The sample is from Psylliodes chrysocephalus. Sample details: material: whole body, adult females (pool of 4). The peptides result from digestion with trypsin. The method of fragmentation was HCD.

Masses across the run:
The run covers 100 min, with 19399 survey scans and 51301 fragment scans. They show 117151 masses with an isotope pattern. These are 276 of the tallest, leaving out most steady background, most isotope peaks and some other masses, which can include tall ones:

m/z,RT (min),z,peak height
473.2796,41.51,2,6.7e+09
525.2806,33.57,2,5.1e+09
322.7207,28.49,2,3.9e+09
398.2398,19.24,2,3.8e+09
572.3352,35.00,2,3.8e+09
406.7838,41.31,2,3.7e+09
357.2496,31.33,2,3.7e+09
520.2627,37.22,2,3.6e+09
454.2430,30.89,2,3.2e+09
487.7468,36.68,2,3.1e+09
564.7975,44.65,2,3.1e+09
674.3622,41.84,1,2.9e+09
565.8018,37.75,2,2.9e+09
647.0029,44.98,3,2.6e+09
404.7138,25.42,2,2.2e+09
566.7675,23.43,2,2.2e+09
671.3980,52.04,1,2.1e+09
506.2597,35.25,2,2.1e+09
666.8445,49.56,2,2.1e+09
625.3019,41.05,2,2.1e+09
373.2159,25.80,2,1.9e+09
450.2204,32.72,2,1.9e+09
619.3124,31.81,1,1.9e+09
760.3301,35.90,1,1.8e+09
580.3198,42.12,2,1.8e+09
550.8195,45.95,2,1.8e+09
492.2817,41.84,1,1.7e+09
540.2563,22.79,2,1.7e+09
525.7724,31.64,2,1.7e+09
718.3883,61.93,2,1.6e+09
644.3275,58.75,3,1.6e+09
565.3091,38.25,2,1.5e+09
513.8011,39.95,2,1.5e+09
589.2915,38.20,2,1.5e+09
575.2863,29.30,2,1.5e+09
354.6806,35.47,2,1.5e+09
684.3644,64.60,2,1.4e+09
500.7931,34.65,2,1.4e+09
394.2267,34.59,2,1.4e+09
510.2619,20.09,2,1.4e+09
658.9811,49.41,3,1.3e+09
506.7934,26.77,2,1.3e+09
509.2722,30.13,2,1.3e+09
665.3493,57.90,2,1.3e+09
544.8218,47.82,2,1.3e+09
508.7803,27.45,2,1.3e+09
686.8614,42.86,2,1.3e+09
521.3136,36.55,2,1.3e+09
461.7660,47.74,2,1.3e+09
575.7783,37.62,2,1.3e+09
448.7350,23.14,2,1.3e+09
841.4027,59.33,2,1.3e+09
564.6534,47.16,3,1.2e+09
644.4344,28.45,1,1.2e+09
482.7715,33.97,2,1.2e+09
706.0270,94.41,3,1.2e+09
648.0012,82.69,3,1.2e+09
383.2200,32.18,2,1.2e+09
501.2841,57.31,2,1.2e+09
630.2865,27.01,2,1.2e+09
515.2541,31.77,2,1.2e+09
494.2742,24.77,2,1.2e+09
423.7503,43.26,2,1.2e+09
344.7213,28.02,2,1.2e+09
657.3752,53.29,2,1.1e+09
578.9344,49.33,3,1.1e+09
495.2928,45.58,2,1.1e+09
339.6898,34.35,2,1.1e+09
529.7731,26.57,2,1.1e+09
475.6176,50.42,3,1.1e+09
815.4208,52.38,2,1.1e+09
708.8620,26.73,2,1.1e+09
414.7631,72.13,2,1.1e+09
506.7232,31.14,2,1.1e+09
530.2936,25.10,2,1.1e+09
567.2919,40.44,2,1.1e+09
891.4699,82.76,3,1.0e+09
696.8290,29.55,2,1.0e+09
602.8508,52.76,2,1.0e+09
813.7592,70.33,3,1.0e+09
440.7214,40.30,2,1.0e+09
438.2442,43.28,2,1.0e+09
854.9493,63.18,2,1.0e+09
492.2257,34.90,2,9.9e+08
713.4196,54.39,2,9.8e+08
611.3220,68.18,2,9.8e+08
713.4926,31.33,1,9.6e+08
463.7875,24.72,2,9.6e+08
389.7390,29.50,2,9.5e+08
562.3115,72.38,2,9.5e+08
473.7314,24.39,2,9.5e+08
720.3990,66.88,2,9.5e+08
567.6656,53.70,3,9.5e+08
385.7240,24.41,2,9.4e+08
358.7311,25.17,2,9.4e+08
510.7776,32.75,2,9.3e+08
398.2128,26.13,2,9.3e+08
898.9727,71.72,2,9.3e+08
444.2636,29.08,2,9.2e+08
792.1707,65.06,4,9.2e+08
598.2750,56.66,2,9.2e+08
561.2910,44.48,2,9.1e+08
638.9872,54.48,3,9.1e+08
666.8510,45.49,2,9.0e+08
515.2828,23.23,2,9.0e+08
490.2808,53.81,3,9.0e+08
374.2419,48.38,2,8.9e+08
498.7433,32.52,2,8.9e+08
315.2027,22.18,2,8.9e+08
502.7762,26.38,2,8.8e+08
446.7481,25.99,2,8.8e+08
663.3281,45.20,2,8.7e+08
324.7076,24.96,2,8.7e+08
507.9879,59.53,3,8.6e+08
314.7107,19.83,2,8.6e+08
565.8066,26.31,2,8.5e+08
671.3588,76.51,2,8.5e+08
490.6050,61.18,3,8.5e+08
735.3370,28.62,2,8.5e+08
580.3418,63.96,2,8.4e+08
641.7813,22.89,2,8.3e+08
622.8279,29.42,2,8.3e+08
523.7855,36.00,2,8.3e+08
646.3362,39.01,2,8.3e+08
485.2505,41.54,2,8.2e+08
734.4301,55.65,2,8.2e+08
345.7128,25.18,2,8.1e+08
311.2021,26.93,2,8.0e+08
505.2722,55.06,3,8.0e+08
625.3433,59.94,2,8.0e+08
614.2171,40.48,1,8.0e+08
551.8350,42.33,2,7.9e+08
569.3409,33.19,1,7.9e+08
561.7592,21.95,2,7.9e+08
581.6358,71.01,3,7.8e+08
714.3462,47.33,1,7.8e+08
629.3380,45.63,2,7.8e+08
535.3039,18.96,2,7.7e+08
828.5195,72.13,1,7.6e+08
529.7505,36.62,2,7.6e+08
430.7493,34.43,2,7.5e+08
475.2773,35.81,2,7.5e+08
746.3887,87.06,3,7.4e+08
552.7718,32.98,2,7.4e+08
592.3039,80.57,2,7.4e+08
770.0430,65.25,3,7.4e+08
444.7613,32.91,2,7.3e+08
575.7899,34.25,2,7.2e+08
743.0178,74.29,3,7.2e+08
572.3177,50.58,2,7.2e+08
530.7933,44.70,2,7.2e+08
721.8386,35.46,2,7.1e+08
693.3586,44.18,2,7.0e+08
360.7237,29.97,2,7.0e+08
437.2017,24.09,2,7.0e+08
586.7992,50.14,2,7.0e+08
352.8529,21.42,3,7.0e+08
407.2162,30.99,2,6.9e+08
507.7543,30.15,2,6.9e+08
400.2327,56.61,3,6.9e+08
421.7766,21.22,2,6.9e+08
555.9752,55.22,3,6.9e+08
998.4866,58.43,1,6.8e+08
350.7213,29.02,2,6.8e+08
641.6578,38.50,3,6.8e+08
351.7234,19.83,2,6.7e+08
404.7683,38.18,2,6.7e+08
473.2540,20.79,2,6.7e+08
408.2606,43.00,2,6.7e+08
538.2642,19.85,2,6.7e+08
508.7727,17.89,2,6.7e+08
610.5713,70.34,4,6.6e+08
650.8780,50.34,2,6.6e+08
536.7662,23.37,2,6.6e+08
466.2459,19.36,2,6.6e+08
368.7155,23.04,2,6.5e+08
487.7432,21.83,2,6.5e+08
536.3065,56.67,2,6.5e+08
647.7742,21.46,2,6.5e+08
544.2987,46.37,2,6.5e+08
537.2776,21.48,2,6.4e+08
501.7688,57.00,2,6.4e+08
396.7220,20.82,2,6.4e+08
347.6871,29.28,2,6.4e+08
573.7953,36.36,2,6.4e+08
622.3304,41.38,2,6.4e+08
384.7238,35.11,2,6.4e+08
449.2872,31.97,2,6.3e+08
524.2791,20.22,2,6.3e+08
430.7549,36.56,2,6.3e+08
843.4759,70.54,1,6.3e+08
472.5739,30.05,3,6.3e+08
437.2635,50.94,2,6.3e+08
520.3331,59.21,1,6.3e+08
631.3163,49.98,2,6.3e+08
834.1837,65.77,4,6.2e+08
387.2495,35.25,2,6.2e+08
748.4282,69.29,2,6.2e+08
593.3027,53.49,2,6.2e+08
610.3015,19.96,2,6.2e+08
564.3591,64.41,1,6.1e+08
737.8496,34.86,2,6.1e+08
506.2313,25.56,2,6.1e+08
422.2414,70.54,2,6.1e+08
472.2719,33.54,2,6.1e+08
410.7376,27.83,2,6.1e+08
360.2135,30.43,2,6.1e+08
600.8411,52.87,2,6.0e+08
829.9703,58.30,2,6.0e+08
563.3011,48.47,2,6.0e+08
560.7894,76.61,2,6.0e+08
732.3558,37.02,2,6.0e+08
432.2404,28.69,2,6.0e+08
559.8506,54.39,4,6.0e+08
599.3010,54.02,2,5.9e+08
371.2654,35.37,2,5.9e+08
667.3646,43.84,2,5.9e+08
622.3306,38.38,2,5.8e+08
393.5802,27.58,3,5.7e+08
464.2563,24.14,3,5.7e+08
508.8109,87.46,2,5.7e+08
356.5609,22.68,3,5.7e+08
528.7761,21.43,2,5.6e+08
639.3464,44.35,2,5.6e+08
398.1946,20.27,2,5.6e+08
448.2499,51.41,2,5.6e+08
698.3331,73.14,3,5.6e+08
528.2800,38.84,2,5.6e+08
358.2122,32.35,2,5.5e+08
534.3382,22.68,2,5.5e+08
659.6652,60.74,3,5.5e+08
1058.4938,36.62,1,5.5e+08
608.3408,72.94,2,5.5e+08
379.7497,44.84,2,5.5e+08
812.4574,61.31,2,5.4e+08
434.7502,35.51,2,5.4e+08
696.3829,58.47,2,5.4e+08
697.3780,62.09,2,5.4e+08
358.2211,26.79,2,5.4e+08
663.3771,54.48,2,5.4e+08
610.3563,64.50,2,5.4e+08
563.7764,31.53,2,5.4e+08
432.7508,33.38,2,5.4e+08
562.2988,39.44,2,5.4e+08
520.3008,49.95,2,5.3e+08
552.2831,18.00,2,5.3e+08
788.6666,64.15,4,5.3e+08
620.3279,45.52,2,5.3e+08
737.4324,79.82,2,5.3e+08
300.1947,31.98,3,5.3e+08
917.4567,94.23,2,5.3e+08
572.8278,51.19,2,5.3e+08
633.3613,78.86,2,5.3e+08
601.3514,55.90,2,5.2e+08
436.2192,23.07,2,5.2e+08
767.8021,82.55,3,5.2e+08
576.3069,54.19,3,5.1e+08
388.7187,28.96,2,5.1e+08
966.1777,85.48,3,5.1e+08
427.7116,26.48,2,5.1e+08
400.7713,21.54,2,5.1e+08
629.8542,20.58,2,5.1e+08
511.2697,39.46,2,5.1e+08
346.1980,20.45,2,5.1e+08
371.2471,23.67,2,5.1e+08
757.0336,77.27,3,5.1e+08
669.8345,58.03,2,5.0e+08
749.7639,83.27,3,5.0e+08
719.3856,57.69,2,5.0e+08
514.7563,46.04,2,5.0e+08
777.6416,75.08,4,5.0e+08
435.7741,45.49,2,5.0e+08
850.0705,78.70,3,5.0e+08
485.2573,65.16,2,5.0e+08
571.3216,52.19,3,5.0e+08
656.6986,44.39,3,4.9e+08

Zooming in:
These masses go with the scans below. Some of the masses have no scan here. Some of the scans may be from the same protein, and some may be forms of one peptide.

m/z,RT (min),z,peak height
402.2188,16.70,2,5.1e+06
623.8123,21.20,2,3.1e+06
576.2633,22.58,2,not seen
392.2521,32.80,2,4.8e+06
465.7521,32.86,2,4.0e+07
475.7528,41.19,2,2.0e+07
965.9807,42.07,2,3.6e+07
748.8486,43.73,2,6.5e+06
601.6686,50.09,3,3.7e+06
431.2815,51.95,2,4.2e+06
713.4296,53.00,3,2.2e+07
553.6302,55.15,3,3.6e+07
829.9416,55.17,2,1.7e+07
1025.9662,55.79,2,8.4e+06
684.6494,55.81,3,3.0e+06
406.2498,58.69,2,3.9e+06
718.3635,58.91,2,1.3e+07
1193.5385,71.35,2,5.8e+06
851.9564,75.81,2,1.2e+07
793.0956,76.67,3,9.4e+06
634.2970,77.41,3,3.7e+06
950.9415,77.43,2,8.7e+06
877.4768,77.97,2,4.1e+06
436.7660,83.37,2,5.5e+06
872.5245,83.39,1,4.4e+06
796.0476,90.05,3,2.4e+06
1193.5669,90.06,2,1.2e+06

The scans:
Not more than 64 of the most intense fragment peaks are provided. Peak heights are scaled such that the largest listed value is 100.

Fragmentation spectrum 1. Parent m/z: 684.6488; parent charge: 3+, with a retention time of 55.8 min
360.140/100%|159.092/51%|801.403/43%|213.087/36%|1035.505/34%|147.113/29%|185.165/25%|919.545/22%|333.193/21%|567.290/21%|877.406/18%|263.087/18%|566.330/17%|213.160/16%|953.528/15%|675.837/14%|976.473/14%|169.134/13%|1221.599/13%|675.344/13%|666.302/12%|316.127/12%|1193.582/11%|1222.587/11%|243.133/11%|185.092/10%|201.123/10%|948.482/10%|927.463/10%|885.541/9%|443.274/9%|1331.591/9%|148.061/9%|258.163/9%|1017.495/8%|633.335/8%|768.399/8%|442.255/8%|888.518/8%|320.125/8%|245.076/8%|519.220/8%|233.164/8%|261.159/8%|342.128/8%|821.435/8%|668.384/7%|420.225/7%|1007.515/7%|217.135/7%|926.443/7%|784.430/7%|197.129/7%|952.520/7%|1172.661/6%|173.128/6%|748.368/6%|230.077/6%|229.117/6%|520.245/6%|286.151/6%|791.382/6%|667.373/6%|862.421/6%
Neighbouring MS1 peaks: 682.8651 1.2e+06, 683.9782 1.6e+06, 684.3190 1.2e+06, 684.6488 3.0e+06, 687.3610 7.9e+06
Identified fragments: [(148.061, "y1 +E"), (263.087, "y2 +D"), (360.140, "y3 +P"), (633.335, "b6"), (748.368, "b7 +D"), (877.406, "b8 +E"), (976.473, "b9 +V"), (245.076, "y2-18"), (342.128, "y3-18"), (1331.591, "b13-18"), (666.302, "b13-18^2"), (948.482, "a9")]
Putative peptide: APHDVIDEVNDGSIEVPDE as its M+2 isotope - fairly confident

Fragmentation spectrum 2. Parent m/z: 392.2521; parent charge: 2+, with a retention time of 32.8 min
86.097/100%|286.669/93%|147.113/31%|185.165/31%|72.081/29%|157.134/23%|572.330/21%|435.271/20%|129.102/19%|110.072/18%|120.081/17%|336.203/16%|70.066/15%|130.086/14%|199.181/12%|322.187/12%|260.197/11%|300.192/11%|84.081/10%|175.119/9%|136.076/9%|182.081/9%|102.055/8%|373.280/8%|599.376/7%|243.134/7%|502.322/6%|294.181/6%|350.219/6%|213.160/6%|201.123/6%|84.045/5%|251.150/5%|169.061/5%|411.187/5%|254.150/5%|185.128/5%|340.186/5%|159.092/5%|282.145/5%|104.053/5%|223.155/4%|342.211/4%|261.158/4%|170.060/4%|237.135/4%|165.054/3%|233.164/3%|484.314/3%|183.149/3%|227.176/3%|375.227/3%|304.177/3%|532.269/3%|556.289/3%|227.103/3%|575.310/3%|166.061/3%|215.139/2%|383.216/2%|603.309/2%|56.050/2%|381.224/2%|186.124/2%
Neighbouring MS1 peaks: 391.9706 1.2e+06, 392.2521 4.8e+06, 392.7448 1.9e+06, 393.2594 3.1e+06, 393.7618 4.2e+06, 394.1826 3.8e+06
Identified fragments: [(147.113, "y1 +K"), (260.197, "y2 +I"), (373.280, "y3 +L"), (502.322, "y4 +E"), (599.376, "y5 +P"), (300.192, "y5^2"), (185.128, "b2 +AI"), (129.102, "y1-18"), (130.086, "y1-17"), (484.314, "y4-18"), (157.134, "a2"), (340.186, "IPE internal"), (70.066, "Imm-P"), (84.045, "Imm-E-18"), (84.081, "Imm-K-17"), (86.097, "Imm-L/I"), (102.055, "Imm-E")]
Putative peptide: AIPELIK - fairly confident

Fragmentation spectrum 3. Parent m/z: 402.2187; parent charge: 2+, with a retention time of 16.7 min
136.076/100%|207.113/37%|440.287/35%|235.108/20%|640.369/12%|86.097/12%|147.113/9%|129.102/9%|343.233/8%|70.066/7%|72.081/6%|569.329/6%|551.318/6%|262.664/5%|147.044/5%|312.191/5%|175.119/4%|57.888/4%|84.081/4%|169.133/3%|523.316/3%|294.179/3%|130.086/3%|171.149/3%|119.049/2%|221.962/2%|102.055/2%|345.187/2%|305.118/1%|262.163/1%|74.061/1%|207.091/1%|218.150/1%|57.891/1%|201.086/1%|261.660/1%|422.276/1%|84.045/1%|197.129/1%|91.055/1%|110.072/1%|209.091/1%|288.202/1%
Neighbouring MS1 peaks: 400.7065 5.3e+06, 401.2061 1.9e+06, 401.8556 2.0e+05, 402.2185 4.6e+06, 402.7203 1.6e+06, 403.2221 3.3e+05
Identified fragments: [(147.113, "y1 +K"), (343.233, "y3 +PV"), (440.287, "y4 +P"), (569.329, "y5 +E"), (640.369, "y6 +A"), (235.108, "b2 +YA"), (129.102, "y1-18"), (130.086, "y1-17"), (422.276, "y4-18"), (551.318, "y5-18"), (207.113, "a2"), (169.133, "PV-28 internal"), (197.129, "PV internal"), (201.086, "AE internal"), (294.179, "PPV internal"), (70.066, "Imm-P"), (72.081, "Imm-V"), (84.045, "Imm-E-18"), (84.081, "Imm-K-17"), (102.055, "Imm-E"), (136.076, "Imm-Y")]
Putative peptide: YAEPPVK - confident

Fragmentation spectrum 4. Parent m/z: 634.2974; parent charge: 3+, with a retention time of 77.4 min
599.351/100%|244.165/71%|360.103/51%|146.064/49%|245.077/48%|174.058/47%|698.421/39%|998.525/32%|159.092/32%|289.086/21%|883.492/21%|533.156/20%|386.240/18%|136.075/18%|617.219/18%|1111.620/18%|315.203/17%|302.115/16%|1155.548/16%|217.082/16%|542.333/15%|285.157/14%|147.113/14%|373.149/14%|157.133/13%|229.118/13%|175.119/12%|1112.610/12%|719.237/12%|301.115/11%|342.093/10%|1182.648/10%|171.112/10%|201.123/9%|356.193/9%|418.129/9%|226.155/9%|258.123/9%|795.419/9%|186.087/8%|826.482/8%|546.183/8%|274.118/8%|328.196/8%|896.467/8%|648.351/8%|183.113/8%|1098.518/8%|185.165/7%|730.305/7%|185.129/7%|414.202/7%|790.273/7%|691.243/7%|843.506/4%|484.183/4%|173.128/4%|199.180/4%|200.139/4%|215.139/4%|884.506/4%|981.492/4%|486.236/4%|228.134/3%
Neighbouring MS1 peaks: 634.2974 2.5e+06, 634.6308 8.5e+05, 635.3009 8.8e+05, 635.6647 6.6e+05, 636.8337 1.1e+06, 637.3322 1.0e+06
Identified fragments: [(147.113, "y1 +K"), (244.165, "y2 +P"), (315.203, "y3 +A"), (386.240, "y4 +A"), (542.333, "y6 +GV"), (599.351, "y7 +G"), (698.421, "y8 +V"), (826.482, "y9 +Q"), (883.492, "y10 +G"), (998.525, "y11 +D"), (1111.620, "y12 +L"), (1182.648, "y13 +A"), (174.058, "b1 +[Acetyl]-M"), (289.086, "b2 +D"), (418.129, "b3 +E"), (533.156, "b4 +D"), (719.237, "b5 +W"), (790.273, "b6 +A"), (226.155, "y2-18"), (981.492, "y11-17"), (146.064, "a1"), (691.243, "a5"), (157.133, "AL-28 internal"), (171.112, "VA internal"), (185.129, "AL internal"), (186.087, "GQ internal"), (200.139, "QV-28 internal"), (201.123, "LD-28 internal"), (217.082, "DE-28 internal"), (228.134, "QV internal"), (229.118, "LD internal"), (245.077, "DE internal"), (258.123, "WA internal"), (274.118, "DW-28 internal"), (285.157, "GQV internal"), (301.115, "DGQ internal"), (302.115, "DW internal"), (342.093, "DED-18 internal"), (360.103, "DED internal"), (373.149, "DWA internal"), (414.202, "LDGQ internal"), (486.236, "DWAL internal"), (546.183, "DEDW internal"), (159.092, "Imm-W")]
Putative peptide: [Acetyl]-MDEDWALDGQVGGVAAPK - confident

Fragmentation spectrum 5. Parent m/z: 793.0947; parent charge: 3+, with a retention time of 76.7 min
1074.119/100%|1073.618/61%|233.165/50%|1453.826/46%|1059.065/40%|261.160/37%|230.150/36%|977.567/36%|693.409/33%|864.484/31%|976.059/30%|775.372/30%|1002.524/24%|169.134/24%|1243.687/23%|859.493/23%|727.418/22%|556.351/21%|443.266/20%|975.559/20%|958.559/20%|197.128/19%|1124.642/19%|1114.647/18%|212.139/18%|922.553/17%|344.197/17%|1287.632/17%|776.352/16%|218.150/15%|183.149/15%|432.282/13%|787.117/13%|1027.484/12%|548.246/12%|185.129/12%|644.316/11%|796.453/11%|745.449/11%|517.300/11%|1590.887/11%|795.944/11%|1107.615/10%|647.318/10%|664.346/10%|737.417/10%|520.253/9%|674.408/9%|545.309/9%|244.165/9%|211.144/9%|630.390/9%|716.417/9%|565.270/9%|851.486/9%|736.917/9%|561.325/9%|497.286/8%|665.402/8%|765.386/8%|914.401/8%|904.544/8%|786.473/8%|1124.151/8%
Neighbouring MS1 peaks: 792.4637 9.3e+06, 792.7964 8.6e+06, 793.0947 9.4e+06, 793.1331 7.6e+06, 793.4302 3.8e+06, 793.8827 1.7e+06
Identified fragments: [(517.300, "y4"), (864.484, "y7 +AYI"), (977.567, "y8 +L"), (1002.524, "y17^2"), (1059.065, "y18^2 +I"), (261.160, "b2 +FL"), (1287.632, "b11"), (644.316, "b11^2"), (1073.618, "y9-17"), (233.165, "a2")]
Putative peptide: FLITDRPSDQNILAYIQELK - fairly confident
Apparently also in the isolation window: KTPVFVLHPIEGVVNALETLAK/3 at m/z 792.46, with y2 218.150, b2 230.150, y4 432.282, y5 561.325, y6 674.408, y7 745.449, y8 859.493, b8 922.553, y9 958.559, y11 1114.647, y12 1243.687, y14 1453.826, y15 1590.887

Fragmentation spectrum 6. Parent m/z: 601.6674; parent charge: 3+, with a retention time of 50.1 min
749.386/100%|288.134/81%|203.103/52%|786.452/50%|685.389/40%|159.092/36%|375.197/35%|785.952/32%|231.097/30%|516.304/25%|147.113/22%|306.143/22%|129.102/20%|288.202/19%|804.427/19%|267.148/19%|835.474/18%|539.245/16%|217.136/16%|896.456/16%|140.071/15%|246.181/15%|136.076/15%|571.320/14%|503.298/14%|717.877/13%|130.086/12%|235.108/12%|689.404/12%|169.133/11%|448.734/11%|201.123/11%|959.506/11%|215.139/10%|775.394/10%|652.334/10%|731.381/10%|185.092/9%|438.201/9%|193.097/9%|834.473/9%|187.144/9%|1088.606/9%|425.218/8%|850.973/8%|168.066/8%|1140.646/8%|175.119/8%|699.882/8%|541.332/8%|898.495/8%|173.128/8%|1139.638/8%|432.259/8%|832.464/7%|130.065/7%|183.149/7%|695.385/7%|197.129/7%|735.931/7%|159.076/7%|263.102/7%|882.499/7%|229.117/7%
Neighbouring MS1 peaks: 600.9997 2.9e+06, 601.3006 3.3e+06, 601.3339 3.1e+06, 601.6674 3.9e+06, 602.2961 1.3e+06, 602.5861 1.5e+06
Identified fragments: -
Putative peptide: not identified

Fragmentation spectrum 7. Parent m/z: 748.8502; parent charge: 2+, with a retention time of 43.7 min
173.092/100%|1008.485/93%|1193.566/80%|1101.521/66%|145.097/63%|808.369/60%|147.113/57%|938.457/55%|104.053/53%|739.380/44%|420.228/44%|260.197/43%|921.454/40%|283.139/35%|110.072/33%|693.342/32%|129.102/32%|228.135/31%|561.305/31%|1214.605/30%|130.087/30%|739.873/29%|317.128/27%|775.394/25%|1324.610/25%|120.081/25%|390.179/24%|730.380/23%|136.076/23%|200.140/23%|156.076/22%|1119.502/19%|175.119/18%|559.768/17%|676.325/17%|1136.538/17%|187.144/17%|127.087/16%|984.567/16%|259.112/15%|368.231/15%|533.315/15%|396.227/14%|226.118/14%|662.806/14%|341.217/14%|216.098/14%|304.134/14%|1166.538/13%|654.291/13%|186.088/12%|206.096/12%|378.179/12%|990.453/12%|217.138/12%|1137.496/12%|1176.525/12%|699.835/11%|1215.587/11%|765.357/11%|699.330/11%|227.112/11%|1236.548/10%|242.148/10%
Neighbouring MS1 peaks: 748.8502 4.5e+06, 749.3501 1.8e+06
Identified fragments: [(147.113, "y1 +K"), (260.197, "y2 +L"), (420.228, "y3 +C[Carbamidomethyl]"), (533.315, "y4 +L"), (693.342, "y5 +C[Carbamidomethyl]"), (808.369, "y6 +D"), (921.454, "y7 +L"), (1008.485, "y8 +S"), (1136.538, "y9 +Q"), (1193.566, "y10 +G"), (1324.610, "y11 +M"), (662.806, "y11^2"), (173.092, "b2 +TA"), (304.134, "b3 +M"), (129.102, "y1-18"), (130.087, "y1-17"), (559.768, "y9-18^2"), (654.291, "y11-17^2"), (145.097, "a2"), (186.088, "GQ internal"), (216.098, "QS internal"), (317.128, "MGQ internal"), (104.053, "Imm-M")]
Putative peptide: TAMGQSLDC[Carbamidomethyl]LC[Carbamidomethyl]LK - confident

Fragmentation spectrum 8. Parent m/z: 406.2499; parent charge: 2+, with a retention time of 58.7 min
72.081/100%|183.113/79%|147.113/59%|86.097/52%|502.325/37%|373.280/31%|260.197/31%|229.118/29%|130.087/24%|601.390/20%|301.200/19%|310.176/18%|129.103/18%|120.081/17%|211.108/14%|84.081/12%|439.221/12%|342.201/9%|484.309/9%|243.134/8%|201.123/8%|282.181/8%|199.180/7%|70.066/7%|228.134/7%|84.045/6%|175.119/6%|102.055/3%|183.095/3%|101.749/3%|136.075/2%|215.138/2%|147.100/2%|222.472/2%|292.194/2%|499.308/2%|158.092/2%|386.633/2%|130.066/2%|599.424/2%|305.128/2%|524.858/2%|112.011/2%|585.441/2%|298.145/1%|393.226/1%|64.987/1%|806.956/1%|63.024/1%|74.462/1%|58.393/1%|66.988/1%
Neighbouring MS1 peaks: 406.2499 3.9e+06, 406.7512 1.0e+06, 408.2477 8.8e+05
Identified fragments: [(147.113, "y1 +K"), (260.197, "y2 +I"), (373.280, "y3 +L"), (502.325, "y4 +E"), (601.390, "y5 +V"), (301.200, "y5^2"), (211.108, "b2 +[Gln->pyro-Glu]-QV"), (310.176, "b3 +V"), (439.221, "b4 +E"), (129.103, "y1-18"), (130.087, "y1-17"), (484.309, "y4-18"), (292.194, "y5-18^2"), (84.045, "a1"), (183.113, "a2"), (282.181, "a3"), (201.123, "VE-28 internal"), (215.138, "EL-28 internal"), (229.118, "VE internal"), (243.134, "EL internal"), (342.201, "VEL internal"), (72.081, "Imm-V"), (84.081, "Imm-K-17"), (86.097, "Imm-L/I"), (102.055, "Imm-E")]
Putative peptide: [Gln->pyro-Glu]-QVVELIK - confident

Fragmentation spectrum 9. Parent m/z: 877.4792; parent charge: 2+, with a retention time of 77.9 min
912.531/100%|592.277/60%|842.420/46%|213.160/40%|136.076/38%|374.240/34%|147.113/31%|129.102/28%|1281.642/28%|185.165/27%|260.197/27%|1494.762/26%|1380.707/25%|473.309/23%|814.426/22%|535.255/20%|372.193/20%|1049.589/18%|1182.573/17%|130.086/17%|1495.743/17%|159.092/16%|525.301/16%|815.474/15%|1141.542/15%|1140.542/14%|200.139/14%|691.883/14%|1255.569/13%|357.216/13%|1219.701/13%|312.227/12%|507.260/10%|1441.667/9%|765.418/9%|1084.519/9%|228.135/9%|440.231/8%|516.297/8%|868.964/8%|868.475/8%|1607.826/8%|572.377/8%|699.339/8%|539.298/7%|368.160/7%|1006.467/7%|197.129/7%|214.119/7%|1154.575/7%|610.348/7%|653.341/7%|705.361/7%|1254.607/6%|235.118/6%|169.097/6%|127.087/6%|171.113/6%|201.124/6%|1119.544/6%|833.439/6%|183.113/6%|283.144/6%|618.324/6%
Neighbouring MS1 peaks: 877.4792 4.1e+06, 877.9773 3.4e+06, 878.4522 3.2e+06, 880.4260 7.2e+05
Identified fragments: [(147.113, "y1 +K"), (260.197, "y2 +L"), (374.240, "y3 +N"), (473.309, "y4 +V"), (572.377, "y5 +V"), (815.474, "y7 +GW"), (912.531, "y8 +P"), (1049.589, "y9 +H"), (525.301, "y9^2"), (1219.701, "y11 +GL"), (610.348, "y11^2"), (691.883, "y12^2 +Y"), (765.418, "y13^2 +F"), (372.193, "b3 +[Gln->pyro-Glu]-QIF"), (535.255, "b4 +Y"), (592.277, "b5 +G"), (705.361, "b6 +L"), (842.420, "b7 +H"), (1182.573, "b10 +PGW"), (1281.642, "b11 +V"), (1380.707, "b12 +V"), (1494.762, "b13 +N"), (1607.826, "b14 +L"), (129.102, "y1-18"), (130.086, "y1-17"), (357.216, "y3-17"), (197.129, "a2"), (507.260, "a4"), (814.426, "a7"), (1154.575, "a10"), (868.475, "prec-18^2"), (868.964, "prec-17^2"), (171.113, "GL internal"), (200.139, "NL-28 internal"), (214.119, "VN internal"), (228.135, "NL internal"), (235.118, "HP internal"), (368.160, "FYG internal"), (440.231, "PGWV internal"), (539.298, "PGWVV internal"), (653.341, "PGWVVN internal"), (136.076, "Imm-Y"), (159.092, "Imm-W")]
Putative peptide: [Gln->pyro-Glu]-QIFYGLHPGWVVNLK - confident

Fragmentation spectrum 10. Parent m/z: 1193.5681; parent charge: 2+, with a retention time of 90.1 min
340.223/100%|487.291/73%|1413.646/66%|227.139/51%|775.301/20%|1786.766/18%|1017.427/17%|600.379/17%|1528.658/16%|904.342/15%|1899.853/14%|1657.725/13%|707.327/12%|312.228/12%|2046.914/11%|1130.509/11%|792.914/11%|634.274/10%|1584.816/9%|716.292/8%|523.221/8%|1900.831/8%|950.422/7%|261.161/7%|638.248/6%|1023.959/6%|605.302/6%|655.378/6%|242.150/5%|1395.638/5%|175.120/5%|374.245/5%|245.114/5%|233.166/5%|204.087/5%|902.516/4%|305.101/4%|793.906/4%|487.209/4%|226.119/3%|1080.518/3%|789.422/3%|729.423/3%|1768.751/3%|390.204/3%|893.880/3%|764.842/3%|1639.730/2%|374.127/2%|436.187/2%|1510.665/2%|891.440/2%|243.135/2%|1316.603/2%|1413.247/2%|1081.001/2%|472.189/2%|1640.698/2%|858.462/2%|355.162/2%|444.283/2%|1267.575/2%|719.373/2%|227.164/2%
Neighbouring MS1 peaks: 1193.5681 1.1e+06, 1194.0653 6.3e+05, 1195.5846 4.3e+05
Identified fragments: [(436.187, "y3 +C[Carbamidomethyl]EK"), (523.221, "y4 +S"), (638.248, "y5 +D"), (775.301, "y6 +H"), (904.342, "y7 +E"), (1017.427, "y8 +L"), (1130.509, "y9 +L"), (1316.603, "y10 +W"), (1413.646, "y11 +P"), (707.327, "y11^2"), (1528.658, "y12 +D"), (764.842, "y12^2"), (1657.725, "y13 +E"), (1786.766, "y14 +E"), (893.880, "y14^2"), (1899.853, "y15 +L"), (950.422, "y15^2"), (2046.914, "y16 +F"), (1023.959, "y16^2"), (1080.518, "y17^2 +L"), (227.139, "b2 +[Acetyl]-AL"), (340.223, "b3 +L"), (487.291, "b4 +F"), (600.379, "b5 +L"), (729.423, "b6 +E"), (858.462, "b7 +E"), (1395.638, "y11-18"), (1510.665, "y12-18"), (1639.730, "y13-18"), (1640.698, "y13-17"), (1768.751, "y14-18"), (312.228, "a3"), (233.166, "LF-28 internal"), (243.135, "LE internal"), (261.161, "LF internal"), (374.245, "LLF internal"), (390.204, "FLE internal")]
Putative peptide: [Acetyl]-ALLFLEEDPWLLEHDSC[Carbamidomethyl]EK - confident

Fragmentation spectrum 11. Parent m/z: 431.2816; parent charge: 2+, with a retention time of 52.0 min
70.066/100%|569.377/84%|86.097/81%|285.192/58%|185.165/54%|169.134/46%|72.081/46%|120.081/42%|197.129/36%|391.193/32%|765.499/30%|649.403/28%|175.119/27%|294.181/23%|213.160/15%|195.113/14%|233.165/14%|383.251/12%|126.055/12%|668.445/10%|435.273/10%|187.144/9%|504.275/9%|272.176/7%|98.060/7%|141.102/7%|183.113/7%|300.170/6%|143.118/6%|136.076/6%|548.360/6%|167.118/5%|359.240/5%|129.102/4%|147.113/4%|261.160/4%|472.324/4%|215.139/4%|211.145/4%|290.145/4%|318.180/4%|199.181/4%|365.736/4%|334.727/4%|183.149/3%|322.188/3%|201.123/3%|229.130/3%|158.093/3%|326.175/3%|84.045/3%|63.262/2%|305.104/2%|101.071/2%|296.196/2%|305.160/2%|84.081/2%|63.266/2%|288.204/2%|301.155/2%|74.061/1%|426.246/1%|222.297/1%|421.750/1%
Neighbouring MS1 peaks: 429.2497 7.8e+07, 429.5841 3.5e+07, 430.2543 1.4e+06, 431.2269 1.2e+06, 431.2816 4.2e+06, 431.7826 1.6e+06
Identified fragments: [(175.119, "y1 +R"), (322.188, "y2 +F"), (435.273, "y3 +L"), (548.360, "y4 +L"), (649.403, "y5 +T"), (213.160, "b2 +LV"), (158.093, "y1-17"), (305.160, "y2-17"), (365.736, "y6-18^2"), (296.196, "b3-18"), (185.165, "a2"), (72.081, "Imm-V"), (74.061, "Imm-T"), (86.097, "Imm-L/I"), (120.081, "Imm-F")]
Putative peptide: LVTLLFR - confident

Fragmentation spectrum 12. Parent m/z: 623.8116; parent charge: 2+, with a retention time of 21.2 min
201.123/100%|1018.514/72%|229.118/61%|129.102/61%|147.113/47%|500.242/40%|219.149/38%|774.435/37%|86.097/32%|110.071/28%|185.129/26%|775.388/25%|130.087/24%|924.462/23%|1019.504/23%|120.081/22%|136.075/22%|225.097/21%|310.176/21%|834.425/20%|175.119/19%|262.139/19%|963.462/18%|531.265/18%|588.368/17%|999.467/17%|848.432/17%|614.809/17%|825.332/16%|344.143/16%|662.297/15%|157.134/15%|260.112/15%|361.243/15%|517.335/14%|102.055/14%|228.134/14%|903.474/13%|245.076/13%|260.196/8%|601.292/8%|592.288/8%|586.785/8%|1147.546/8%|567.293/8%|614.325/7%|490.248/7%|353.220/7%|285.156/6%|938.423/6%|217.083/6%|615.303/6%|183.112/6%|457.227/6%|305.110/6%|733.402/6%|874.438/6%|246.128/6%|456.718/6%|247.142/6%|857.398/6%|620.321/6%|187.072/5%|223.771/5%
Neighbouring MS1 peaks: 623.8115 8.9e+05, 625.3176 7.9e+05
Identified fragments: [(147.113, "y1 +K"), (262.139, "y2 +D"), (490.248, "y4 +EV"), (662.297, "y6 +GD"), (775.388, "y7 +L"), (456.718, "y8^2 +H"), (999.467, "y9 +S"), (500.242, "y9^2"), (247.142, "b2 +FV"), (129.102, "y1-18"), (130.087, "y1-17"), (219.149, "a2"), (344.143, "DEV internal"), (86.097, "Imm-L/I"), (102.055, "Imm-E"), (110.071, "Imm-H"), (120.081, "Imm-F")]
Putative peptide: FVSHLGDEVDK as its M+1 isotope - confident

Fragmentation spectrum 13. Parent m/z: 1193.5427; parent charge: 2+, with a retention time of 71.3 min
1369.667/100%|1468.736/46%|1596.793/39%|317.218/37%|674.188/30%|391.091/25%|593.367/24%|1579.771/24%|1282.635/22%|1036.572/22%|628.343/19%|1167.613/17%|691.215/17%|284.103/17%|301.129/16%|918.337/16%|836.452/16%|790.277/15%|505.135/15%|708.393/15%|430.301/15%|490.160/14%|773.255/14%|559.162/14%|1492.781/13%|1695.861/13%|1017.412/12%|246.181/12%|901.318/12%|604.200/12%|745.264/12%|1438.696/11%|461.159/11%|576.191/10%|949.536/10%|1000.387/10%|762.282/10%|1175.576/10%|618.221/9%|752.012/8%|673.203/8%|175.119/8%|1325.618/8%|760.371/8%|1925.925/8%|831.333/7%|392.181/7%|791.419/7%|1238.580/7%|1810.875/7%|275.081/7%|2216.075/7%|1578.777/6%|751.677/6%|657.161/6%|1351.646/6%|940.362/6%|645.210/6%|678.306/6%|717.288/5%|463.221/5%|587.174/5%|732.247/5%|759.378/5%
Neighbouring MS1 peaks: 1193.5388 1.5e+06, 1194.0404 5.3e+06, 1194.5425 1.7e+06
Identified fragments: [(246.181, "y2 +VK"), (317.218, "y3 +A"), (430.301, "y4 +I"), (593.367, "y5 +Y"), (708.393, "y6 +D"), (836.452, "y7 +Q"), (949.536, "y8 +L"), (1036.572, "y9 +S"), (1167.613, "y10 +M"), (1282.635, "y11 +D"), (1369.667, "y12 +S"), (1468.736, "y13 +V"), (1596.793, "y14 +Q"), (1695.861, "y15 +V"), (1810.875, "y16 +D"), (1925.925, "y17 +D"), (301.129, "b2 +WN"), (461.159, "b3 +C[Carbamidomethyl]"), (576.191, "b4 +D"), (691.215, "b5 +D"), (790.277, "b6 +V"), (918.337, "b7 +Q"), (1017.412, "b8 +V"), (1351.646, "y12-18"), (1578.777, "y14-18"), (1579.771, "y14-17"), (284.103, "b2-17"), (559.162, "b4-17"), (673.203, "b5-18"), (674.188, "b5-17"), (773.255, "b6-17"), (901.318, "b7-17"), (1000.387, "b8-17"), (762.282, "a6"), (275.081, "NC[Carbamidomethyl] internal"), (391.091, "C[Carbamidomethyl]DD internal"), (392.181, "DYI internal"), (463.221, "DYIA internal"), (490.160, "C[Carbamidomethyl]DDV internal"), (505.135, "NC[Carbamidomethyl]DD internal")]
Putative peptide: WNC[Carbamidomethyl]DDVQVSDMSLQDYIAVK - confident

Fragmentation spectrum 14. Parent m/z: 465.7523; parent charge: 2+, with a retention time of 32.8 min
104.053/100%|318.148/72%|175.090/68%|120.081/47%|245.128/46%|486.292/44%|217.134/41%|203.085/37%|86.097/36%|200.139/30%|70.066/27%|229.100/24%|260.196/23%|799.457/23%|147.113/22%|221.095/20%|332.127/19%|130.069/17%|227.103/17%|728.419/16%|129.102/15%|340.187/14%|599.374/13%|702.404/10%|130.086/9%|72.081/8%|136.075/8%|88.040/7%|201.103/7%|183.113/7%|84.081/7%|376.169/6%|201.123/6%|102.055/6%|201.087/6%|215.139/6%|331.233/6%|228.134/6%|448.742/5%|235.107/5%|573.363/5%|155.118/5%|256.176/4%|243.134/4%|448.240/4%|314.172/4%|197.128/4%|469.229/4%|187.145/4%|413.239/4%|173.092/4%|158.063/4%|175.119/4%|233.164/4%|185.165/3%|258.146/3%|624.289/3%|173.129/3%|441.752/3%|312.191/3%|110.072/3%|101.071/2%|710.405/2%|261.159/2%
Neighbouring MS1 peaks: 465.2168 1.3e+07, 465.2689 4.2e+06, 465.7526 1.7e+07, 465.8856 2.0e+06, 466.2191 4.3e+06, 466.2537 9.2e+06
Identified fragments: [(147.113, "y1 +K"), (260.196, "y2 +I"), (486.292, "y4 +PE"), (599.374, "y5 +L"), (728.419, "y6 +E"), (799.457, "y7 +A"), (203.085, "b2 +MA"), (332.127, "b3 +E"), (129.102, "y1-18"), (130.086, "y1-17"), (710.405, "y6-18"), (175.090, "a2"), (173.092, "AE-28 internal"), (201.087, "AE internal"), (215.139, "EL-28 internal"), (227.103, "PE internal"), (243.134, "EL internal"), (314.172, "AEL internal"), (340.187, "ELP internal"), (469.229, "ELPE internal"), (70.066, "Imm-P"), (84.081, "Imm-K-17"), (86.097, "Imm-L/I"), (102.055, "Imm-E"), (104.053, "Imm-M")]
Putative peptide: MAELPEIK - confident

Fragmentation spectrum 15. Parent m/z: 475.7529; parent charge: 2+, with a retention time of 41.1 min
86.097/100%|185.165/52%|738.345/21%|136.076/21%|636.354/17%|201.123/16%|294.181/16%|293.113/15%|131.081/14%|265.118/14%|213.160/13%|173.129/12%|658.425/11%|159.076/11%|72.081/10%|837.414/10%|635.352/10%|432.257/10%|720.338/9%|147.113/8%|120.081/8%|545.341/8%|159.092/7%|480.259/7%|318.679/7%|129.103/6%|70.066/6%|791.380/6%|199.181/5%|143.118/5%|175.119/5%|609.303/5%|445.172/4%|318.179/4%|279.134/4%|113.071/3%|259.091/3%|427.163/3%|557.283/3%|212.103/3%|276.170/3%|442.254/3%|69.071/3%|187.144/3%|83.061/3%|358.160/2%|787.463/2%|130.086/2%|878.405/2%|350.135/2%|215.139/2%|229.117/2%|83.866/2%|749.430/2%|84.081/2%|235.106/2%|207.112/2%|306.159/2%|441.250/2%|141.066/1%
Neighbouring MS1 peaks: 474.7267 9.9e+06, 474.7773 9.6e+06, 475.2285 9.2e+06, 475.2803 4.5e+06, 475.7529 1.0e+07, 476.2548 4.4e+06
Identified fragments: [(147.113, "y1 +K"), (294.181, "y2 +F"), (480.259, "y3 +W"), (609.303, "y4 +E"), (738.345, "y5 +E"), (837.414, "y6 +V"), (213.160, "b2 +IV"), (129.103, "y1-18"), (130.086, "y1-17"), (276.170, "y2-18"), (720.338, "y5-18"), (185.165, "a2"), (201.123, "VE-28 internal"), (229.117, "VE internal"), (259.091, "EE internal"), (358.160, "VEE internal"), (427.163, "EEW-18 internal"), (445.172, "EEW internal"), (72.081, "Imm-V"), (84.081, "Imm-K-17"), (86.097, "Imm-L/I"), (120.081, "Imm-F"), (159.092, "Imm-W")]
Putative peptide: IVEEWFK - confident
Apparently also in the isolation window: YELLGSLR/2 at m/z 475.77, with y1 175.119, b2 293.113, y4 432.257, y5 545.341, y6 658.425, y7 787.463

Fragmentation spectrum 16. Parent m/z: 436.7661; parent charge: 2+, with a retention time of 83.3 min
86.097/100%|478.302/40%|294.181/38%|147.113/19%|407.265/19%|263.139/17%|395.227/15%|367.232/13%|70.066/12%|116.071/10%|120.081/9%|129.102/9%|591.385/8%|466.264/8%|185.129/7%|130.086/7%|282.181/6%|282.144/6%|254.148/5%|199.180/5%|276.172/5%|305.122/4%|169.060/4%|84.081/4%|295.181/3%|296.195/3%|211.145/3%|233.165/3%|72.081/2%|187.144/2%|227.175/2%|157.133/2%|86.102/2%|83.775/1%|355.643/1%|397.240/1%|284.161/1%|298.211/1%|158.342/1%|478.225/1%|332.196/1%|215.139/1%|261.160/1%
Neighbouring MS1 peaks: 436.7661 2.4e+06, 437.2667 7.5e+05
Identified fragments: [(147.113, "y1 +K"), (294.181, "y2 +F"), (407.265, "y3 +I"), (478.302, "y4 +A"), (591.385, "y5 +L"), (296.195, "y5^2"), (169.060, "b2 +[Gln->pyro-Glu]-QG"), (282.144, "b3 +L"), (395.227, "b4 +L"), (466.264, "b5 +A"), (129.102, "y1-18"), (130.086, "y1-17"), (276.172, "y2-18"), (254.148, "a3"), (367.232, "a4"), (157.133, "LA-28 internal"), (185.129, "LA internal"), (199.180, "LL-28 internal"), (227.175, "LL internal"), (233.165, "IF-28 internal"), (261.160, "IF internal"), (298.211, "LLA internal"), (332.196, "AIF internal"), (84.081, "Imm-K-17"), (86.097, "Imm-L/I"), (120.081, "Imm-F")]
Putative peptide: [Gln->pyro-Glu]-QGLLAIFK - confident

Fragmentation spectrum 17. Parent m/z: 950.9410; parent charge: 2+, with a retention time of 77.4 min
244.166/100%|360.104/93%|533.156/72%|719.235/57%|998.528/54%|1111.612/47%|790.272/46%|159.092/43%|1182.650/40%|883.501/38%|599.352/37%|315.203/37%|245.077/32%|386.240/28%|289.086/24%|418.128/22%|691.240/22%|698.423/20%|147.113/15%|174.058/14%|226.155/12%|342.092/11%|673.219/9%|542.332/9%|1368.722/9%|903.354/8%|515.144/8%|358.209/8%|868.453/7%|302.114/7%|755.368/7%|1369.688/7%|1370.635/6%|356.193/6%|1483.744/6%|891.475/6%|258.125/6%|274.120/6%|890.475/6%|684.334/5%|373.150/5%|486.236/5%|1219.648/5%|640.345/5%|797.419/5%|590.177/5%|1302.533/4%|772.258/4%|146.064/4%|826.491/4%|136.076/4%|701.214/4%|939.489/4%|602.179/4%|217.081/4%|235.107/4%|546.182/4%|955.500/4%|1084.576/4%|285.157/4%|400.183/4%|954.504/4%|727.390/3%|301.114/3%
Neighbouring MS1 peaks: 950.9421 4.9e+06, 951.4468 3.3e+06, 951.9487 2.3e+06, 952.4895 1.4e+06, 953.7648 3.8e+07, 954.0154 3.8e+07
Same neutral mass as scan 4, at another charge and at about the same time. Shared peaks include that scan's y4, y6, y7, y8, y10, y11, y12 and y13.
Identified fragments: [(147.113, "y1 +K"), (244.166, "y2 +P"), (315.203, "y3 +A"), (386.240, "y4 +A"), (542.332, "y6 +GV"), (599.352, "y7 +G"), (698.423, "y8 +V"), (883.501, "y10 +GQ"), (998.528, "y11 +D"), (1111.612, "y12 +L"), (1182.650, "y13 +A"), (1368.722, "y14 +W"), (1483.744, "y15 +D"), (174.058, "b1 +[Acetyl]-M"), (289.086, "b2 +D"), (418.128, "b3 +E"), (533.156, "b4 +D"), (719.235, "b5 +W"), (790.272, "b6 +A"), (903.354, "b7 +L"), (1302.533, "b11"), (226.155, "y2-18"), (515.144, "b4-18"), (772.258, "b6-18"), (146.064, "a1"), (691.240, "a5"), (217.081, "DE-28 internal"), (245.077, "DE internal"), (258.125, "WA internal"), (274.120, "DW-28 internal"), (285.157, "GQV internal"), (301.114, "DGQ internal"), (302.114, "DW internal"), (342.092, "DED-18 internal"), (360.104, "DED internal"), (373.150, "DWA internal"), (400.183, "DGQV internal"), (486.236, "DWAL internal"), (546.182, "DEDW internal"), (159.092, "Imm-W")]
Putative peptide: [Acetyl]-MDEDWALDGQVGGVAAPK - confident

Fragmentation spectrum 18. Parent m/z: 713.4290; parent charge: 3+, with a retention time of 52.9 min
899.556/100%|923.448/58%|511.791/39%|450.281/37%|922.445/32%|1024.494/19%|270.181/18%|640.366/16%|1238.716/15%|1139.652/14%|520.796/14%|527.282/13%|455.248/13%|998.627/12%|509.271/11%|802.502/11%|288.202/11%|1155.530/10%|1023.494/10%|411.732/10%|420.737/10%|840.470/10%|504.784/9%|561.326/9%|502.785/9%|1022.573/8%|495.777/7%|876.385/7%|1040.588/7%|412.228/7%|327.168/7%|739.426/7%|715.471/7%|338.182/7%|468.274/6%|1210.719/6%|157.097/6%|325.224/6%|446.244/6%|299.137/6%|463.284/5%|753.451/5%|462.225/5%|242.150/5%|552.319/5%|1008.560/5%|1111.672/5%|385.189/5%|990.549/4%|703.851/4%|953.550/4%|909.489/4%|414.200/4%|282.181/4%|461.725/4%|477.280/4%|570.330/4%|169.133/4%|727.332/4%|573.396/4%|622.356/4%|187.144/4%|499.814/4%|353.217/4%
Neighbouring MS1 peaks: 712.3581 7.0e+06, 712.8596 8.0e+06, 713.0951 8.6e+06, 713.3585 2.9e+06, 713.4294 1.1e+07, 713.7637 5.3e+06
Identified fragments: [(187.144, "y3^2 +IIK"), (573.396, "y5 +SL"), (715.471, "y7 +AA"), (802.502, "y8 +S"), (899.556, "y9 +P"), (450.281, "y9^2"), (998.627, "y10 +V"), (499.814, "y10^2"), (242.150, "b2 +IQ"), (1139.652, "b10"), (570.330, "b10^2"), (1238.716, "b11 +V"), (338.182, "b3-18"), (1008.560, "b9-18"), (504.784, "b9-18^2"), (561.326, "b10-18^2"), (1210.719, "a11"), (327.168, "PSAA internal"), (414.200, "PSAAS internal"), (527.282, "PSAASL internal")]
Putative peptide: IQNRQATITIVPSAASLIIK as its M+1 isotope - leaning

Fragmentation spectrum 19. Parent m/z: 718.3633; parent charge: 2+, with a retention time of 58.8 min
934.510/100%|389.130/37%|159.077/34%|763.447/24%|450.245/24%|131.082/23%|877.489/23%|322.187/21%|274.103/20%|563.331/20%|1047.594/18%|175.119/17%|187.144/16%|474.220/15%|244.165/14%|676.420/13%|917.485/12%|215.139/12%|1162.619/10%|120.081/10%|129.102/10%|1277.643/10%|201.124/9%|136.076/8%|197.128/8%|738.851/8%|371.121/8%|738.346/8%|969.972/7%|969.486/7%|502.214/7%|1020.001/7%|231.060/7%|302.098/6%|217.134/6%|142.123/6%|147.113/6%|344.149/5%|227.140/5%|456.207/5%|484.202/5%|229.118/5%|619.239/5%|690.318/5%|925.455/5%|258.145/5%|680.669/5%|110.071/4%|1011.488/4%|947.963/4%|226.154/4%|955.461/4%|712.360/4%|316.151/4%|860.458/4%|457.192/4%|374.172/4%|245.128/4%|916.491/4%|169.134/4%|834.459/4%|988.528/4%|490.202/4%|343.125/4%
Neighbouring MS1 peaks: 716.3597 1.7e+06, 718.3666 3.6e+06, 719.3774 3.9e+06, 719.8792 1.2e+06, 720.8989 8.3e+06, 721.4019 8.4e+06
Identified fragments: [(175.119, "y1 +R"), (322.187, "y2 +F"), (450.245, "y3 +Q"), (563.331, "y4 +L"), (676.420, "y5 +L"), (763.447, "y6 +S"), (877.489, "y7 +N"), (934.510, "y8 +G"), (1047.594, "y9 +L"), (1162.619, "y10 +D"), (1277.643, "y11 +D"), (159.077, "b2 +SA"), (274.103, "b3 +D"), (389.130, "b4 +D"), (502.214, "b5 +L"), (860.458, "y7-17"), (916.491, "y8-18"), (917.485, "y8-17"), (371.121, "b4-18"), (484.202, "b5-18"), (131.082, "a2"), (474.220, "a5"), (201.124, "SL internal"), (229.118, "DL internal"), (231.060, "DD internal"), (302.098, "ADD internal"), (120.081, "Imm-F")]
Putative peptide: SADDLGNSLLQFR - confident

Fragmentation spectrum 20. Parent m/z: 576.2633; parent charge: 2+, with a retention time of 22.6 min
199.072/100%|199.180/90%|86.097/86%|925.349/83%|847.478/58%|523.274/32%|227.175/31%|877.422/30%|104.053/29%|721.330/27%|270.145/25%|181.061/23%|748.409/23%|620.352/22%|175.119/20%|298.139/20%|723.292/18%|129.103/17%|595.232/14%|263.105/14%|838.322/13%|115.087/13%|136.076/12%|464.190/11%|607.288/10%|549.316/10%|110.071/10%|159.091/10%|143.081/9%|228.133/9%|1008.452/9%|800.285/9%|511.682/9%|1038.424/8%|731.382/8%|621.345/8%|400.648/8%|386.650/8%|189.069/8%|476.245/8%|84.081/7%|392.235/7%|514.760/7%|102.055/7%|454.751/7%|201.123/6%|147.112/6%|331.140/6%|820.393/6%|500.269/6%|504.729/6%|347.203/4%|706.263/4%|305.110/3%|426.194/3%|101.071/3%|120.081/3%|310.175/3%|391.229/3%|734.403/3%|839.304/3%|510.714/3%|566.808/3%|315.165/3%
Identified fragments: [(175.119, "y1 +R"), (464.190, "y3 +C[Carbamidomethyl]E"), (595.232, "y4 +M"), (723.292, "y5 +Q"), (838.322, "y6 +D"), (925.349, "y7 +S"), (227.175, "b2 +LL"), (706.263, "y5-17"), (510.714, "y8-18^2"), (199.180, "a2"), (86.097, "Imm-L/I"), (101.071, "Imm-Q"), (102.055, "Imm-E"), (104.053, "Imm-M")]
Putative peptide: LLSDQMC[Carbamidomethyl]ER - confident

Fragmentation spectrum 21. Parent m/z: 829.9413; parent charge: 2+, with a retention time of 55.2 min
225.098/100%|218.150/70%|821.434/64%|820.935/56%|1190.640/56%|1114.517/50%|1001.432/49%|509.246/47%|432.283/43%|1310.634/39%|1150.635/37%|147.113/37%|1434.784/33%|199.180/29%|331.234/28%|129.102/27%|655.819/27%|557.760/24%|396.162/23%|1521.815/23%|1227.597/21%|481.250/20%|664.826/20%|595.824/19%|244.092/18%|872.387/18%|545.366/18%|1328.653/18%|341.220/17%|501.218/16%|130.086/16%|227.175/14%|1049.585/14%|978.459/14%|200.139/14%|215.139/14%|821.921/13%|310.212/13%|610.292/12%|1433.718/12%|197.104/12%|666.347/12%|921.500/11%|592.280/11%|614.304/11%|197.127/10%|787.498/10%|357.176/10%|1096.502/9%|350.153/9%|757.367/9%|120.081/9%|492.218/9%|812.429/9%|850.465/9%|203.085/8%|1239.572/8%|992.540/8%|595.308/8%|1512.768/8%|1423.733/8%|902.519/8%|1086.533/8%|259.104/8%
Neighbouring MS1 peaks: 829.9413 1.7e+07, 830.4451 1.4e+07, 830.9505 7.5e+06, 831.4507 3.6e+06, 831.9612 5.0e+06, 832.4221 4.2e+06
Identified fragments: [(147.113, "y1 +K"), (218.150, "y2 +A"), (331.234, "y3 +I"), (432.283, "y4 +T"), (545.366, "y5 +I"), (787.498, "y7 +EI"), (902.519, "y8 +D"), (1049.585, "y9 +F"), (1150.635, "y10 +T"), (1434.784, "y13 +GNI"), (1521.815, "y14 +S"), (225.098, "b2 +HS"), (396.162, "b4 +GN"), (509.246, "b5 +I"), (610.292, "b6 +T"), (757.367, "b7 +F"), (872.387, "b8 +D"), (1001.432, "b9 +E"), (501.218, "b9^2"), (1114.517, "b10 +I"), (557.760, "b10^2"), (1227.597, "b11 +I"), (614.304, "b11^2"), (1328.653, "b12 +T"), (664.826, "b12^2"), (1512.768, "b14 +IA"), (129.102, "y1-18"), (130.086, "y1-17"), (200.139, "y2-18"), (492.218, "b5-17"), (592.280, "b6-18"), (1096.502, "b10-18"), (1310.634, "b12-18"), (655.819, "b12-18^2"), (1423.733, "b13-18"), (197.104, "a2"), (481.250, "a5"), (820.935, "prec-18^2"), (821.434, "prec-17^2"), (197.127, "IT-18 internal"), (199.180, "II-28 internal"), (215.139, "IT internal"), (227.175, "II internal"), (259.104, "SGN internal"), (120.081, "Imm-F")]
Putative peptide: HSGNITFDEIITIAK - confident

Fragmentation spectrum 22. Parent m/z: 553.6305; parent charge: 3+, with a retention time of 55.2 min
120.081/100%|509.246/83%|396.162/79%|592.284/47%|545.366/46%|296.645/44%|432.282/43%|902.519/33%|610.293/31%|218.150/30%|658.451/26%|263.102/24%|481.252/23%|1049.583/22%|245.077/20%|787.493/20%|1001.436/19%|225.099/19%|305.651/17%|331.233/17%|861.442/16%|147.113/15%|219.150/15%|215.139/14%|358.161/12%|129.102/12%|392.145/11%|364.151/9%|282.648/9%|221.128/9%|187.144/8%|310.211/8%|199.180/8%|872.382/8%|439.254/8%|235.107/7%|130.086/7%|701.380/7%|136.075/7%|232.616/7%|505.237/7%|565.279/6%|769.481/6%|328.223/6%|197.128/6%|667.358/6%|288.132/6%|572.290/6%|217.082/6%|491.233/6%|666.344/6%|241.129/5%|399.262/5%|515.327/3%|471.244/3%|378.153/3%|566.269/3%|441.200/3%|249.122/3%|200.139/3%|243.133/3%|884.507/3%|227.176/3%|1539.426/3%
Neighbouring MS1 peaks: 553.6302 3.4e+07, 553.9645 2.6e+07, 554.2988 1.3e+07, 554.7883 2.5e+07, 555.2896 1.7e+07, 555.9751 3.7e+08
The same neutral mass as scan 21, in a different charge state and at about the same time. The peaks in common include that scan's y1, y2, y3, y4, y5, y7, y8 and y9.
Identified fragments: [(147.113, "y1 +K"), (218.150, "y2 +A"), (331.233, "y3 +I"), (432.282, "y4 +T"), (545.366, "y5 +I"), (658.451, "y6 +I"), (787.493, "y7 +E"), (902.519, "y8 +D"), (1049.583, "y9 +F"), (225.099, "b2 +HS"), (396.162, "b4 +GN"), (509.246, "b5 +I"), (610.293, "b6 +T"), (305.651, "b6^2"), (872.382, "b8 +FD"), (1001.436, "b9 +E"), (129.102, "y1-18"), (130.086, "y1-17"), (200.139, "y2-18"), (769.481, "y7-18"), (884.507, "y8-18"), (378.153, "b4-18"), (491.233, "b5-18"), (592.284, "b6-18"), (296.645, "b6-18^2"), (481.252, "a5"), (187.144, "IT-28 internal"), (197.128, "IT-18 internal"), (199.180, "II-28 internal"), (215.139, "IT internal"), (217.082, "DE-28 internal"), (221.128, "TF-28 internal"), (227.176, "II internal"), (235.107, "FD-28 internal"), (243.133, "EI internal"), (245.077, "DE internal"), (249.122, "TF internal"), (263.102, "FD internal"), (310.211, "IIT-18 internal"), (328.223, "IIT internal"), (358.161, "DEI internal"), (364.151, "TFD internal"), (392.145, "FDE internal"), (399.262, "ITIA internal"), (471.244, "DEII internal"), (120.081, "Imm-F")]
Putative peptide: HSGNITFDEIITIAK - confident

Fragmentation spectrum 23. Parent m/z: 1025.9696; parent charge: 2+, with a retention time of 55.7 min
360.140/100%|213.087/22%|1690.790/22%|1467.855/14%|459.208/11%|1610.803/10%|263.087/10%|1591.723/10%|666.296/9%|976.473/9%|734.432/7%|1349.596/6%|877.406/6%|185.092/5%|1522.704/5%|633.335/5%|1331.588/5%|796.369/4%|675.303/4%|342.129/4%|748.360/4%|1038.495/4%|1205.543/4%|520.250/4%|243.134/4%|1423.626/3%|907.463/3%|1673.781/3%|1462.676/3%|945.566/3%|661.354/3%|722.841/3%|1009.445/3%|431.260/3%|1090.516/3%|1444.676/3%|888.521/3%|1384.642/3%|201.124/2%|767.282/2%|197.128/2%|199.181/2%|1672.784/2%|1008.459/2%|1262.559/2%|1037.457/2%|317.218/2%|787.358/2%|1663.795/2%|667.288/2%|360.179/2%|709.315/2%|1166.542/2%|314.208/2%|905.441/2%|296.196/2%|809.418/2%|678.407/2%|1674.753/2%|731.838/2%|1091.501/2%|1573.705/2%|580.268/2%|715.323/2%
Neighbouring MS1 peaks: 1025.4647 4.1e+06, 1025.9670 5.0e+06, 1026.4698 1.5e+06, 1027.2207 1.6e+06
Identified fragments: [(263.087, "y2 +DE"), (360.140, "y3 +P"), (459.208, "y4 +V"), (520.250, "b5"), (633.335, "b6 +I"), (748.360, "b7 +D"), (877.406, "b8 +E"), (976.473, "b9 +V"), (1090.516, "b10 +N"), (1205.543, "b11 +D"), (1262.559, "b12 +G"), (1349.596, "b13 +S"), (675.303, "b13^2"), (1462.676, "b14 +I"), (731.838, "b14^2"), (1591.723, "b15 +E"), (796.369, "b15^2"), (1690.790, "b16 +V"), (342.129, "y3-18"), (1331.588, "b13-18"), (666.296, "b13-18^2"), (1444.676, "b14-18"), (722.841, "b14-18^2"), (1573.705, "b15-18"), (787.358, "b15-18^2"), (1672.784, "b16-18"), (185.092, "PD-28 internal"), (197.128, "VP internal"), (201.124, "SI internal"), (213.087, "PD internal"), (243.134, "IE internal"), (1673.781, "b16-18 13C")]
Putative peptide: APHDVIDEVNDGSIEVPDE as its M+1 isotope - confident

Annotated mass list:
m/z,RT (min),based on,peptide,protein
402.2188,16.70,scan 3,YAEPPVK,Carboxylic ester hydrolase (A0A9P0CQY3)
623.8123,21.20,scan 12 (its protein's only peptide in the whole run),FVSHLGDEVDK as its M+1 isotope,MYND-type domain-containing protein (A0A9P0CW22) (rests on one peptide)
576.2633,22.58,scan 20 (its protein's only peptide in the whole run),LLSDQMC[Carbamidomethyl]ER,MYND-type domain-containing protein (A0A9P0CW22) (rests on one peptide)
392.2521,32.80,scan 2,AIPELIK,Armadillo segment polarity protein (A0A9P0D6V0)
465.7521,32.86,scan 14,MAELPEIK,Small ribosomal subunit protein uS7 domain-containing protein (A0A9P0CBT7)
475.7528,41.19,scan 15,IVEEWFK,Uncharacterized protein (A0A9P0GB83)
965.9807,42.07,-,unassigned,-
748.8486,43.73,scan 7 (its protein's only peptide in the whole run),TAMGQSLDC[Carbamidomethyl]LC[Carbamidomethyl]LK,Farnesyl pyrophosphate synthase (A0A9P0G788) (rests on one peptide)
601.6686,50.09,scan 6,unassigned,-
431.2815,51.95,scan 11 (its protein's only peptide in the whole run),LVTLLFR,Uncharacterized protein (A0A9P0D429) (rests on one peptide)
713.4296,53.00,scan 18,IQNRQATITIVPSAASLIIK as its M+1 isotope (uncertain),-
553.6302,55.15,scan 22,HSGNITFDEIITIAK,Large ribosomal subunit protein uL11 (A0A9P0D3H5)
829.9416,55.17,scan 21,HSGNITFDEIITIAK,Large ribosomal subunit protein uL11 (A0A9P0D3H5)
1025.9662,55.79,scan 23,APHDVIDEVNDGSIEVPDE as its M+1 isotope,Large ribosomal subunit protein uL11 (A0A9P0D3H5)
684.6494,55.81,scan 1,APHDVIDEVNDGSIEVPDE as its M+2 isotope,Large ribosomal subunit protein uL11 (A0A9P0D3H5)
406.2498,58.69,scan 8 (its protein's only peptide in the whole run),[Gln->pyro-Glu]-QVVELIK,PDZ domain-containing protein (A0A9P0CP81) (rests on one peptide)
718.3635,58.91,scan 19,SADDLGNSLLQFR,Carboxylic ester hydrolase (A0A9P0CQY3)
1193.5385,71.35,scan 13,WNC[Carbamidomethyl]DDVQVSDMSLQDYIAVK,Small ribosomal subunit protein uS7 domain-containing protein (A0A9P0CBT7)
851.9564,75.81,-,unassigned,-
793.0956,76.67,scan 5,FLITDRPSDQNILAYIQELK,Uncharacterized protein (A0A9P0GB83)
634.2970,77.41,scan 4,[Acetyl]-MDEDWALDGQVGGVAAPK,Small ribosomal subunit protein uS7 domain-containing protein (A0A9P0CBT7)
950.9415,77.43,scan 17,[Acetyl]-MDEDWALDGQVGGVAAPK,Small ribosomal subunit protein uS7 domain-containing protein (A0A9P0CBT7)
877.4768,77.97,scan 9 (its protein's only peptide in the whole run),[Gln->pyro-Glu]-QIFYGLHPGWVVNLK,Large ribosomal subunit protein uL15m (A0A9P0D053) (rests on one peptide)
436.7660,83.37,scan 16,[Gln->pyro-Glu]-QGLLAIFK,Armadillo segment polarity protein (A0A9P0D6V0)
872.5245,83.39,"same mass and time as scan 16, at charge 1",[Gln->pyro-Glu]-QGLLAIFK,Armadillo segment polarity protein (A0A9P0D6V0)
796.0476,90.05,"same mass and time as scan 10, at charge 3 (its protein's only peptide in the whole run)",[Acetyl]-ALLFLEEDPWLLEHDSC[Carbamidomethyl]EK,t-SNARE coiled-coil homology domain-containing protein (A0A9P0G5X0) (rests on one peptide)
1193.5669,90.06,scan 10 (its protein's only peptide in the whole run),[Acetyl]-ALLFLEEDPWLLEHDSC[Carbamidomethyl]EK,t-SNARE coiled-coil homology domain-containing protein (A0A9P0G5X0) (rests on one peptide)

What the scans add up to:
- Scans 1, 21, 22 and 23: 2 peptides of Large ribosomal subunit protein uL11 (PSYICH_LOCUS11507, A0A9P0D3H5). These scans cover residues 100-114 and 147-165 of its 165 residues.
- Scans 2 and 16: 2 peptides of Armadillo segment polarity protein (PSYICH_LOCUS15230, A0A9P0D6V0). These scans cover residues 1127-1133 and 1201-1208 of its 1778 residues.
- Scans 3 and 19: 2 peptides of Carboxylic ester hydrolase (PSYICH_LOCUS8688, A0A9P0CQY3). These scans cover residues 67-73 and 287-299 of its 575 residues.
- Scans 4, 13, 14 and 17: 3 peptides of Small ribosomal subunit protein uS7 domain-containing protein (PSYICH_LOCUS1263, A0A9P0CBT7). These scans cover residues 1-26 and 31-50 of its 212 residues.
- Scans 5 and 15: 2 peptides of Uncharacterized protein (PSYICH_LOCUS4339, A0A9P0GB83). These scans cover residues 33-52 and 94-100 of its 185 residues.
- Scans 12 and 20: 2 peptides of MYND-type domain-containing protein (PSYICH_LOCUS9843, A0A9P0CW22). These scans cover residues 103-111 and 386-396 of its 555 residues.